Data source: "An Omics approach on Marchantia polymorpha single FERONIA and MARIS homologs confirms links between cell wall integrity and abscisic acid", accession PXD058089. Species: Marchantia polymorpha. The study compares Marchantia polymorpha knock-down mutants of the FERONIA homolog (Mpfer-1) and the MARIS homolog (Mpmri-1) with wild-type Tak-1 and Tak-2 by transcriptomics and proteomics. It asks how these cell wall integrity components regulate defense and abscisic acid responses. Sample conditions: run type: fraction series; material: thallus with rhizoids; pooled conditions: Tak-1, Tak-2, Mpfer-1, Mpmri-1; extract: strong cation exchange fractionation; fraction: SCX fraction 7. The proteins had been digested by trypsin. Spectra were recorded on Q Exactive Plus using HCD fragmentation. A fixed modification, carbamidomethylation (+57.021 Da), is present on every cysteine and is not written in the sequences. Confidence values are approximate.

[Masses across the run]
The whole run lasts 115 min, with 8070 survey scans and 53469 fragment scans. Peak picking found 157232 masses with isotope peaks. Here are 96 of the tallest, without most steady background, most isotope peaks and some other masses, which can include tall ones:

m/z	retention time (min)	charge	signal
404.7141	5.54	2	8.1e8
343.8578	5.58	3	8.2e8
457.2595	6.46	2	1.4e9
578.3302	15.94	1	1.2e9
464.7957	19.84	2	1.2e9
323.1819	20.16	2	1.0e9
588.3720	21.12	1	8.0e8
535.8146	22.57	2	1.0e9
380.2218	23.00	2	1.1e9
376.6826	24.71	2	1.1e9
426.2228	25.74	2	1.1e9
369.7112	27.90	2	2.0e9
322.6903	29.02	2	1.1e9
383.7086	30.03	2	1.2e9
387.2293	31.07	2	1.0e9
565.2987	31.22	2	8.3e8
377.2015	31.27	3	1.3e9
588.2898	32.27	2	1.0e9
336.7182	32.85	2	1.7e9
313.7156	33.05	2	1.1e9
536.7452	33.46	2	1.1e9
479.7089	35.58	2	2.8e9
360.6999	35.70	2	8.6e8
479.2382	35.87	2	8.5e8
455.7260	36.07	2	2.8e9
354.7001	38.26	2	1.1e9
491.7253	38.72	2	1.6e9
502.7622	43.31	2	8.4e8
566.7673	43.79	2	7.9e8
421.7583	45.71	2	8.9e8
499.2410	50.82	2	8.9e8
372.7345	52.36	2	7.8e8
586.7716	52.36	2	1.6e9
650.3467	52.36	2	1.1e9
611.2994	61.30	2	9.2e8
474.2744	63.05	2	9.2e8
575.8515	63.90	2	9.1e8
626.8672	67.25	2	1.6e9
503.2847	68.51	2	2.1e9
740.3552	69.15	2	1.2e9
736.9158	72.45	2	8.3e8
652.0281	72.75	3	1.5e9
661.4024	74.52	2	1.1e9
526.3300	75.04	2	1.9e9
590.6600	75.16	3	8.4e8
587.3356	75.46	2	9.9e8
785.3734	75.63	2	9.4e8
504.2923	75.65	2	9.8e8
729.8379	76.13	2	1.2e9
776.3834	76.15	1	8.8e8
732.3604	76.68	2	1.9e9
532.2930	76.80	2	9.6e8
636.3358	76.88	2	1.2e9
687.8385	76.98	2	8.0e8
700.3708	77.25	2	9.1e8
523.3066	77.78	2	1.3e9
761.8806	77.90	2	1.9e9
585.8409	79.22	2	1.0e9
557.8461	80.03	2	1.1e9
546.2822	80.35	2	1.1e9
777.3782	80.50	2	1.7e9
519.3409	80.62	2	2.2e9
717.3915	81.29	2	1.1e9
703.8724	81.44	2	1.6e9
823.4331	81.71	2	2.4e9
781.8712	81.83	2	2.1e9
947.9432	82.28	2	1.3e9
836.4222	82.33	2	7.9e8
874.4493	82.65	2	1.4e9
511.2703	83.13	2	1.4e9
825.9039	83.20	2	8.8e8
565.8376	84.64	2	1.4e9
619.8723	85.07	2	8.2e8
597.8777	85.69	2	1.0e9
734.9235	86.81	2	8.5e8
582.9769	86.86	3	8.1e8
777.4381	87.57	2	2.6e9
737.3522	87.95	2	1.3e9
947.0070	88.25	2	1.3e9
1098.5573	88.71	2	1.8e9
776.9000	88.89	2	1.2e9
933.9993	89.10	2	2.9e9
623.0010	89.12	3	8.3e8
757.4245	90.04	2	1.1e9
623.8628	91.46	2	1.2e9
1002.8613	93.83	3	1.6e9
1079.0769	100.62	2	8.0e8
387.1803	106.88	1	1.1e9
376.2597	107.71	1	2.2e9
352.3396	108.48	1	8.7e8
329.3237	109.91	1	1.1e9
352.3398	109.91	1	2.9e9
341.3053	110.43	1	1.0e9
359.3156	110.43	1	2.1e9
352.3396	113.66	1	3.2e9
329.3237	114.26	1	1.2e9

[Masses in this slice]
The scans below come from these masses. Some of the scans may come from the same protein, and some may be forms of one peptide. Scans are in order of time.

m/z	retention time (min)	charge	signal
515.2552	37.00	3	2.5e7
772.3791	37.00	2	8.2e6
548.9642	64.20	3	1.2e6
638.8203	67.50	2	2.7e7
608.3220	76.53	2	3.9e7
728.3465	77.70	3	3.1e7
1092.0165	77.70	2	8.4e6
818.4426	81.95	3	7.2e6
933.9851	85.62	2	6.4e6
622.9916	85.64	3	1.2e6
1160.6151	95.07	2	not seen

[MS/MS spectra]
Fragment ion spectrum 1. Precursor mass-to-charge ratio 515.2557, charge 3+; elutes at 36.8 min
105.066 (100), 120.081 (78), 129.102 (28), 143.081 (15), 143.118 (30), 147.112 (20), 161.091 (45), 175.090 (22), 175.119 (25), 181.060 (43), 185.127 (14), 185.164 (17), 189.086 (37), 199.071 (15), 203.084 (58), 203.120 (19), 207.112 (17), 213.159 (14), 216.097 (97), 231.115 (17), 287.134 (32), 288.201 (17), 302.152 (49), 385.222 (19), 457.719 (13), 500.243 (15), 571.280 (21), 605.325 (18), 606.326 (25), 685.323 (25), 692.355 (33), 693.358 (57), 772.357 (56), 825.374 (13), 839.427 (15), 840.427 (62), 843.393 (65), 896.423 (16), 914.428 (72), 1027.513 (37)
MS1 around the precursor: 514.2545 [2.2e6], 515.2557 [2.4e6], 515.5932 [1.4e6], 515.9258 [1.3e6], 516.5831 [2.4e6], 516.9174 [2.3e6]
Identified fragments:
y(1)-H2O	129.102
y(1)	147.112
b(2)-NH3	199.071
b(2)	216.097
b(3)	287.134
internal AMV	302.152
y(3)	385.222
y(9) 2+	457.719
y(4)	500.243
y(5)	571.280
y(6)	685.323
y(7)	772.357
y(8)	843.393
y(9)-H2O	896.423
y(9)	914.428
y(10)	1027.513
Shortlist:
  SQAMVLAASNADHTK (99%)
Source protein: methionine--tRNA ligase (Mp_6g20530, A0AAF6BU74)

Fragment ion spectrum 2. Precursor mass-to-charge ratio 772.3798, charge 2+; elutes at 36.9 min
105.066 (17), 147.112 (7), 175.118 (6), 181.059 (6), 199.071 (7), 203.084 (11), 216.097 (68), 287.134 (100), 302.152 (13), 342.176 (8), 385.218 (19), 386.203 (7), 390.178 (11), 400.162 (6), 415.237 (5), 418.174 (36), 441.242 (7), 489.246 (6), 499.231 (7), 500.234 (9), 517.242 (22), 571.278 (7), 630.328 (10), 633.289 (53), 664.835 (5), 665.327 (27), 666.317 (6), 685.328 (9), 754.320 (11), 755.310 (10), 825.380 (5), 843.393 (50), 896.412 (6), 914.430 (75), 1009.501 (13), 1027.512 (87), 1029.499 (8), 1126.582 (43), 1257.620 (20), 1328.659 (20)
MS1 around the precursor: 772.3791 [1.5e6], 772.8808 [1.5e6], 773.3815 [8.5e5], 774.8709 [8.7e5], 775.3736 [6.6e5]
The same neutral mass as scan 1, at another charge and at about the same time. Recurring here: that scan's b(3), y(1), y(3), y(5), y(6), y(8), y(9) and y(10).
Identified fragments:
y(1)	147.112
b(2)-NH3	199.071
internal AM	203.084
b(2)	216.097
b(3)	287.134
internal AMV	302.152
y(3)	385.218
a(4)	390.178
b(4)-H2O	400.162
internal AMVL	415.237
b(4)	418.174
a(5)	489.246
b(5)-H2O	499.231
b(5)	517.242
y(5)	571.278
b(6)	630.328
y(13) 2+	664.835
y(6)	685.328
y(8)-H2O	825.380
y(8)	843.393
y(9)-H2O	896.412
y(9)	914.430
y(10)-H2O	1009.501
y(10)	1027.512
y(11)	1126.582
y(12)	1257.620
y(13)	1328.659
Shortlist:
  SQAMVLAASNADHTK (99%)
Source protein: methionine--tRNA ligase (Mp_6g20530, A0AAF6BU74)

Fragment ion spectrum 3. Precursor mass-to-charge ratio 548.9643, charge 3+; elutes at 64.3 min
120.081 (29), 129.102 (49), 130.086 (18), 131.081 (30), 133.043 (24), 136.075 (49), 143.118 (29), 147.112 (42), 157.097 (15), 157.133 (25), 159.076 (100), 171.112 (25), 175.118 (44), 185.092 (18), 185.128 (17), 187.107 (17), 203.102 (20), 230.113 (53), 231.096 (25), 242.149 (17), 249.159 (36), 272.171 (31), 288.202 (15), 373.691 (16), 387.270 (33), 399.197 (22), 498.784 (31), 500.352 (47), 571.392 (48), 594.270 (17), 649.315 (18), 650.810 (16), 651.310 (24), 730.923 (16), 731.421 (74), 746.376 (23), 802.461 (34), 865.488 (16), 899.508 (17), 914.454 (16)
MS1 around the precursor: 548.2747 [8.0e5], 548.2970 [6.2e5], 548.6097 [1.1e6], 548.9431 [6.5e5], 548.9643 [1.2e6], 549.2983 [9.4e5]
Identified fragments:
Imm-C(cam)	133.043
Imm-Y	136.075
internal AI-CO	157.133
y(1)	175.118
internal AI	185.128
a(2)	249.159
y(2)	288.202
b(6) 2+	373.691
y(3)	387.270
y(9) 2+	498.784
y(4)	500.352
y(5)	571.392
b(5)	649.315
y(6)	731.421
b(6)	746.376
y(7)	802.461
y(8)	899.508
b(8)	914.454
Shortlist:
  LYKEDPPACAIVLR (99%)
Source protein: methionine--tRNA ligase (Mp_6g20530, A0AAF6BU74)

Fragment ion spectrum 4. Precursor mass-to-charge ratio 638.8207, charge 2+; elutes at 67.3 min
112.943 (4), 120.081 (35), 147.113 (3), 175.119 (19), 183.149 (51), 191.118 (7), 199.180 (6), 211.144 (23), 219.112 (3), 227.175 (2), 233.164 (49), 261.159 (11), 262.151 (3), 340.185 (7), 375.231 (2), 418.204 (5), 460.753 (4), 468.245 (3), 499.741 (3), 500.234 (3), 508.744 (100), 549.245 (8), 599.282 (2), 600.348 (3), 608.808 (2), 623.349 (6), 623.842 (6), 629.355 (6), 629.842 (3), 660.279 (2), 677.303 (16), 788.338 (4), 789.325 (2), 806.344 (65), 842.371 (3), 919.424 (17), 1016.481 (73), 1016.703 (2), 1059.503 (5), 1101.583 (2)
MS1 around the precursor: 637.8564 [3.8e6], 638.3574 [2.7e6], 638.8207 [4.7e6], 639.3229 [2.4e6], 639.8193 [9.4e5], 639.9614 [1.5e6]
Identified fragments:
Imm-F	120.081
y(1)	175.119
internal IP-CO	183.149
internal IP	211.144
a(2)	233.164
b(2)	261.159
internal PIE	340.185
y(3)	418.204
internal PIEQ	468.245
y(8)-H2O 2+	499.741
y(8)-NH3 2+	500.234
y(8) 2+	508.744
y(4)	549.245
internal PIEQM	599.282
y(5)-NH3	660.279
y(5)	677.303
y(6)-H2O	788.338
y(6)-NH3	789.325
y(6)	806.344
y(7)	919.424
y(8)	1016.481
Shortlist:
  FIPIEQMQDR (99%)
Source protein: methionine--tRNA ligase (Mp_6g20530, A0AAF6BU74)

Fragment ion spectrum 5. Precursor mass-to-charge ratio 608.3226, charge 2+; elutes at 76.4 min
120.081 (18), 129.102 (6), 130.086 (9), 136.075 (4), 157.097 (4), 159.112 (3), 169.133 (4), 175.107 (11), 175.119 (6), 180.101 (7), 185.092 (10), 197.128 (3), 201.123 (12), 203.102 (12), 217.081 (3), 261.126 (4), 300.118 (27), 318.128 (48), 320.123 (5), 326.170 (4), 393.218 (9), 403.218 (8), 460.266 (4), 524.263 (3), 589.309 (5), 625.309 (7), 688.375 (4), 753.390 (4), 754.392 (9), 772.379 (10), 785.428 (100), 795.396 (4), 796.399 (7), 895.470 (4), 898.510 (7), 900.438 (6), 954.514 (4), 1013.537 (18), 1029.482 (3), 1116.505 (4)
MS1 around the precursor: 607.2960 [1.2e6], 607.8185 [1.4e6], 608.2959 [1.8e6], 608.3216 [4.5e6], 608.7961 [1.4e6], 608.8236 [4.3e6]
Identified fragments:
internal PV-CO	169.133
a(2)	175.107
y(1)	175.119
b(2)-H2O	185.092
internal PV	197.128
b(2)	203.102
internal TD	217.081
b(3)-H2O	300.118
b(3)	318.128
internal DIP	326.170
y(6) 2+	393.218
y(3)	460.266
y(4)	589.309
y(5)	688.375
y(6)	785.428
y(7)	898.510
y(8)	1013.537
Shortlist:
  TTDIPVEVWR (99%)
Source protein: methionine--tRNA ligase (Mp_6g20530, A0AAF6BU74)
Likely also present: VSEQFTAMFR/2 at m/z 608.30, with y(4) 524.263, y(5) 625.309, y(6) 772.379, y(7) 900.438, y(8) 1029.482, y(9) 1116.505

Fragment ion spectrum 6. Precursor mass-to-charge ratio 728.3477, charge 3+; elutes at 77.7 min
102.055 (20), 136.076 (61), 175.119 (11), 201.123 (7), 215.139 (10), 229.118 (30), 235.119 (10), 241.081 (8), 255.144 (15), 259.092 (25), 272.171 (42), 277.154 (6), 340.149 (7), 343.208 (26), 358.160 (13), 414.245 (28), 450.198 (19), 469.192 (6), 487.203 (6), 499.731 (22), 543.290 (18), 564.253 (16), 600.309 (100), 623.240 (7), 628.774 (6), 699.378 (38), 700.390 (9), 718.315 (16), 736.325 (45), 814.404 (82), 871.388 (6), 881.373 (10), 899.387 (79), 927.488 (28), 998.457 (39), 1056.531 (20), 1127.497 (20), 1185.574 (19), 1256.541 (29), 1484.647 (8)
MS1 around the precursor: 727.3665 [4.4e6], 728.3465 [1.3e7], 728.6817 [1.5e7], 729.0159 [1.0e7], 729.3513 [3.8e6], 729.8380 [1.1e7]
Identified fragments:
Imm-E	102.055
Imm-Y	136.076
y(1)	175.119
internal SL	201.123
internal VE	229.118
b(2)	235.119
internal EE-H2O	241.081
y(2)-NH3	255.144
internal EE	259.092
y(2)	272.171
internal LY	277.154
internal VEE-H2O	340.149
y(3)	343.208
internal VEE	358.160
y(4)	414.245
b(8) 2+	450.198
internal EEID	487.203
b(9) 2+	499.731
y(5)	543.290
b(10) 2+	564.253
y(6)	600.309
b(6)	623.240
b(11) 2+	628.774
y(7)	699.378
b(7)-H2O	718.315
b(7)	736.325
y(8)	814.404
a(8)	871.388
b(8)-H2O	881.373
b(8)	899.387
y(9)	927.488
b(9)	998.457
y(10)	1056.531
b(10)	1127.497
y(11)	1185.574
b(11)	1256.541
b(13)	1484.647
Shortlist:
  HPDADSLYVEEIDVGEAAPR (99%)
Source protein: methionine--tRNA ligase (Mp_6g20530, A0AAF6BU74)

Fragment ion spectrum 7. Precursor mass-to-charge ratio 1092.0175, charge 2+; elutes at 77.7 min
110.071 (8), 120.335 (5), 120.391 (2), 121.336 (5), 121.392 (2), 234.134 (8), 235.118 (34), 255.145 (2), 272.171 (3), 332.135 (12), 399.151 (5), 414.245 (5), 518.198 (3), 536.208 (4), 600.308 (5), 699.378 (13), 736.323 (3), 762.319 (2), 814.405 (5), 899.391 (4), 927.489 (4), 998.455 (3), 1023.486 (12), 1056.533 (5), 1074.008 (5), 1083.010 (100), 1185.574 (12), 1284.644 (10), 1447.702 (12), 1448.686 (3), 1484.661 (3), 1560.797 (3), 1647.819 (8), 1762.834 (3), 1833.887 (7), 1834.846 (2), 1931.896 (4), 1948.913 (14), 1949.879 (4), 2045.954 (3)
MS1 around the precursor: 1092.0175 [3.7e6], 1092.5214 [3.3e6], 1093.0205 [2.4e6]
Same neutral mass as scan 6, at another charge and at about the same time. Recurring here: that scan's y(2), y(4), y(6), y(7), y(8), y(9), y(10) and y(11).
Identified fragments:
Imm-H	110.071
b(2)	235.118
y(2)-NH3	255.145
y(2)	272.171
b(3)-H2O	332.135
internal PDAD	399.151
y(4)	414.245
b(5)-H2O	518.198
b(5)	536.208
y(6)	600.308
y(7)	699.378
b(7)	736.323
y(8)	814.405
b(8)	899.391
y(9)	927.489
b(9)	998.455
y(19) 2+	1023.486
y(10)	1056.533
prec-H2O 2+	1083.010
y(11)	1185.574
y(12)	1284.644
y(13)	1447.702
b(13)	1484.661
y(14)	1560.797
y(15)	1647.819
y(16)	1762.834
y(17)	1833.887
y(18)-NH3	1931.896
y(18)	1948.913
y(19)	2045.954
Shortlist:
  HPDADSLYVEEIDVGEAAPR (99%)
Source protein: methionine--tRNA ligase (Mp_6g20530, A0AAF6BU74)

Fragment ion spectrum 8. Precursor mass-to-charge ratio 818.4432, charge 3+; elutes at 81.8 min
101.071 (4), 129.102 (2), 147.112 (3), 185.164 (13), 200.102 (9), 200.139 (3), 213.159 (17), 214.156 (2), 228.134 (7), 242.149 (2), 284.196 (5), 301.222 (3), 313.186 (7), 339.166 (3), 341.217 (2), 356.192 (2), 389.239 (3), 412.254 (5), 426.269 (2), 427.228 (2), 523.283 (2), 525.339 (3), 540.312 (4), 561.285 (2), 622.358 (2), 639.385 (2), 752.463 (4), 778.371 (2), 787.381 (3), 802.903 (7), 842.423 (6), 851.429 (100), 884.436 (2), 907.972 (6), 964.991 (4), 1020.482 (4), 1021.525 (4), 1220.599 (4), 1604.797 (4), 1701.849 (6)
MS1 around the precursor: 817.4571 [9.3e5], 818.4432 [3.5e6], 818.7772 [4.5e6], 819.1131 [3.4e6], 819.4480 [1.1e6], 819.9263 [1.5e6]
Identified fragments:
Imm-Q	101.071
y(1)-H2O	129.102
y(1)	147.112
a(2)	185.164
internal AQ	200.102
internal LN-CO	200.139
b(2)	213.159
internal QL-CO	214.156
internal LN	228.134
internal QL	242.149
b(3)	284.196
internal LAQ	313.186
internal LNL	341.217
internal QLN	356.192
y(3)	389.239
b(4)	412.254
internal LAQL	426.269
internal AQLN	427.228
b(5)	525.339
y(5)	561.285
b(6)-NH3	622.358
b(6)	639.385
b(7)	752.463
y(15) 2+	802.903
y(16)-H2O 2+	842.423
y(16) 2+	851.429
y(17) 2+	907.972
y(18) 2+	964.991
y(9)	1020.482
y(19) 2+	1021.525
y(11)	1220.599
y(15)	1604.797
y(16)	1701.849
Shortlist:
  VLAQLNLPPSSLSLSDEKGDLEK (99%)
Source protein: methionine--tRNA ligase (Mp_6g20530, A0AAF6BU74)

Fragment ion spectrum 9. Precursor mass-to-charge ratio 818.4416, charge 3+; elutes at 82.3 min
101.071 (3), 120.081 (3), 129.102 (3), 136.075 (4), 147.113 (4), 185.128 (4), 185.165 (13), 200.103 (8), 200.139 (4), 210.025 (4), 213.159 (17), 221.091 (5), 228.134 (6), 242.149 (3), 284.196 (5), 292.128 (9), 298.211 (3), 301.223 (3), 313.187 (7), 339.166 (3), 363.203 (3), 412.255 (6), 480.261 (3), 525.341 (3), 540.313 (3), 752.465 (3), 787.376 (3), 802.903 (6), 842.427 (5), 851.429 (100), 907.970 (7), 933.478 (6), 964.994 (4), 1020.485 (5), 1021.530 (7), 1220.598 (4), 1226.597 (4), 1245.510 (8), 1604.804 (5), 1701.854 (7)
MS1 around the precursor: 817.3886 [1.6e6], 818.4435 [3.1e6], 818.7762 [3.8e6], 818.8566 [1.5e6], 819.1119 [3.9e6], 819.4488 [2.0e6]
Same precursor as scan 8. The peaks in common include scan 8's y(11), y(15), y(15) 2+, y(16), y(16) 2+, y(17) 2+, y(18) 2+ and y(19) 2+.
Identified fragments:
Imm-Q	101.071
y(1)-H2O	129.102
y(1)	147.113
internal LA	185.128
a(2)	185.165
internal AQ	200.103
internal LN-CO	200.139
b(2)	213.159
internal LN	228.134
internal QL	242.149
b(3)	284.196
internal LAQ	313.187
b(4)	412.255
b(5)	525.341
b(7)	752.465
y(15) 2+	802.903
y(16)-H2O 2+	842.427
y(16) 2+	851.429
y(17) 2+	907.970
y(18) 2+	964.994
y(9)	1020.485
y(19) 2+	1021.530
y(11)	1220.598
y(15)	1604.804
y(16)	1701.854
Shortlist:
  VLAQLNLPPSSLSLSDEKGDLEK (90%)
Source protein: methionine--tRNA ligase (Mp_6g20530, A0AAF6BU74)

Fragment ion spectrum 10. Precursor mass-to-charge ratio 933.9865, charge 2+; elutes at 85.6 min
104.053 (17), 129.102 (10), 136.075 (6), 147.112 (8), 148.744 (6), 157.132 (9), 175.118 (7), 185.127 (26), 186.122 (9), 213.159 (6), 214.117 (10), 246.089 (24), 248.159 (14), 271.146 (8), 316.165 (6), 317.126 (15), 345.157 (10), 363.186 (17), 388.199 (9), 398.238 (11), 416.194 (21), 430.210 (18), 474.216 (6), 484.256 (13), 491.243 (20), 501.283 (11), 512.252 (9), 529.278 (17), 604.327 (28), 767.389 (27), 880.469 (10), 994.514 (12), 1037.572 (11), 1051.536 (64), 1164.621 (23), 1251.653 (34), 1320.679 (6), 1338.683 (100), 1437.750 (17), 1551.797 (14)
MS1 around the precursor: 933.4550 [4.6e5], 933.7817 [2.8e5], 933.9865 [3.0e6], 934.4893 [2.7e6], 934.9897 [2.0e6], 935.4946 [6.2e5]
Identified fragments:
Imm-M	104.053
y(1)-H2O	129.102
Imm-Y	136.075
y(1)	147.112
a(2)	157.132
b(2)	185.127
internal NV-CO	186.122
internal NV	214.117
internal MN	246.089
y(2)	248.159
b(3)	316.165
internal AMN	317.126
internal MNV	345.157
y(3)	363.186
internal LGNL	398.238
internal AMNV	416.194
b(4)	430.210
y(4)-NH3	474.216
y(4)	491.243
a(5)	501.283
b(5)-NH3	512.252
b(5)	529.278
y(5)	604.327
y(6)	767.389
y(7)	880.469
y(8)	994.514
y(9)	1051.536
y(10)	1164.621
y(11)	1251.653
y(12)-H2O	1320.679
y(12)	1338.683
y(13)	1437.750
y(14)	1551.797
Shortlist:
  IAMNVSSLGNLYLQDTK (99%)
Source protein: methionine--tRNA ligase (Mp_6g20530, A0AAF6BU74)

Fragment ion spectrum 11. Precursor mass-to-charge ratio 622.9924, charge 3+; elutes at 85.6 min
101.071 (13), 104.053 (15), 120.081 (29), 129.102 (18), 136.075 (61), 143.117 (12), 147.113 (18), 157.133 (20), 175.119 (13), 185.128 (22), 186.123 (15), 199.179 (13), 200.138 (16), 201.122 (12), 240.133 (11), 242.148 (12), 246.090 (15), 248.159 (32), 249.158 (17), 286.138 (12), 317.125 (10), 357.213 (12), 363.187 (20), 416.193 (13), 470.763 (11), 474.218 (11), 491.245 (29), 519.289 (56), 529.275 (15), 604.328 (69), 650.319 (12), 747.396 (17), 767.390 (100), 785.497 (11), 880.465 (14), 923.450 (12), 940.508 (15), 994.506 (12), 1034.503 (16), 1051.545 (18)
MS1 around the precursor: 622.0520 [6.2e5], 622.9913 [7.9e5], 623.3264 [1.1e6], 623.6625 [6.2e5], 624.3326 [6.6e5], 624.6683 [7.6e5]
Same neutral mass as scan 10, at another charge and at about the same time. Shared peaks include scan 10's y(2), y(3), y(4), y(5), y(6), y(7), y(8) and y(9).
Identified fragments:
Imm-Q	101.071
Imm-M	104.053
y(1)-H2O	129.102
Imm-Y	136.075
y(1)	147.113
a(2)	157.133
b(2)	185.128
internal SL	201.122
internal LQ	242.148
internal MN	246.090
y(2)	248.159
internal AMN	317.125
y(3)	363.187
internal AMNV	416.193
y(4)-NH3	474.218
y(4)	491.245
b(5)	529.275
y(5)	604.328
y(6)	767.390
y(7)	880.465
y(8)	994.506
y(9)-NH3	1034.503
y(9)	1051.545
Shortlist:
  IAMNVSSLGNLYLQDTK (99%)
Source protein: methionine--tRNA ligase (Mp_6g20530, A0AAF6BU74)

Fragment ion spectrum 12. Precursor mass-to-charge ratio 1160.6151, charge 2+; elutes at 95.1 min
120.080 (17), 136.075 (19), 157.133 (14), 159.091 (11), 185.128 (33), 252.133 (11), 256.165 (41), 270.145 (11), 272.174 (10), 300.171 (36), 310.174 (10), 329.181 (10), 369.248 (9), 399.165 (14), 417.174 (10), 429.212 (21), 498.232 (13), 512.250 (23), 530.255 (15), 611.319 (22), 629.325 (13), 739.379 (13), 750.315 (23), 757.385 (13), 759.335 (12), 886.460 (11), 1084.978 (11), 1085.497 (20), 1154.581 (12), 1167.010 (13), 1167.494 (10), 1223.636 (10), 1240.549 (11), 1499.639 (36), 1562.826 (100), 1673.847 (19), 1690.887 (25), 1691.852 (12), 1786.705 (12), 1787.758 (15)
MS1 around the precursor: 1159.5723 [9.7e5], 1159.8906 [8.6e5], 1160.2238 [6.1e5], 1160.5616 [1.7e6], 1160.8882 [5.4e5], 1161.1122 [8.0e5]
Identified fragments:
Imm-Y	136.075
internal LA-CO	157.133
Imm-W	159.091
internal LA	185.128
a(2)	272.174
b(2)	300.171
y(2)	310.174
internal TVQ	329.181
internal WET-H2O	399.165
internal WET	417.174
b(3)	429.212
b(4)-H2O	512.250
b(4)	530.255
b(5)-H2O	611.319
b(5)	629.325
b(6)-H2O	739.379
b(6)	757.385
y(16)-H2O 2+	886.460
y(11)	1223.636
y(14)	1562.826
y(15)-NH3	1673.847
y(15)	1690.887
Shortlist:
  IWETVQPELATTEELVAVYK via the M+1 peak (90%)
Source protein: methionine--tRNA ligase (Mp_6g20530, A0AAF6BU74)

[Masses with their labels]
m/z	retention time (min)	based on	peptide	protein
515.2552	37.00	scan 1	SQAMVLAASNADHTK	methionine--tRNA ligase (A0AAF6BU74)
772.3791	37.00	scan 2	SQAMVLAASNADHTK	methionine--tRNA ligase (A0AAF6BU74)
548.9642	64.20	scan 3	LYKEDPPACAIVLR	methionine--tRNA ligase (A0AAF6BU74)
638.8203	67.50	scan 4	FIPIEQMQDR	methionine--tRNA ligase (A0AAF6BU74)
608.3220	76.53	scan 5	TTDIPVEVWR	methionine--tRNA ligase (A0AAF6BU74)
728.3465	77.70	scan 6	HPDADSLYVEEIDVGEAAPR	methionine--tRNA ligase (A0AAF6BU74)
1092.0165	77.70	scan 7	HPDADSLYVEEIDVGEAAPR	methionine--tRNA ligase (A0AAF6BU74)
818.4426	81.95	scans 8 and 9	VLAQLNLPPSSLSLSDEKGDLEK	methionine--tRNA ligase (A0AAF6BU74)
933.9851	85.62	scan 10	IAMNVSSLGNLYLQDTK	methionine--tRNA ligase (A0AAF6BU74)
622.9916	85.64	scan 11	IAMNVSSLGNLYLQDTK	methionine--tRNA ligase (A0AAF6BU74)
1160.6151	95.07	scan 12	IWETVQPELATTEELVAVYK via the M+1 peak	methionine--tRNA ligase (A0AAF6BU74)

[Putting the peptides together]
- Scans 1, 2, 3, 4, 5, 6, 7, 8, 9, 10, 11 and 12: 8 peptides of methionine--tRNA ligase (Mp_6g20530, A0AAF6BU74). These scans cover residues 389-398, 494-510, 514-527, 551-573, 680-699, 708-717, 735-749 and 784-803 of its 825 residues.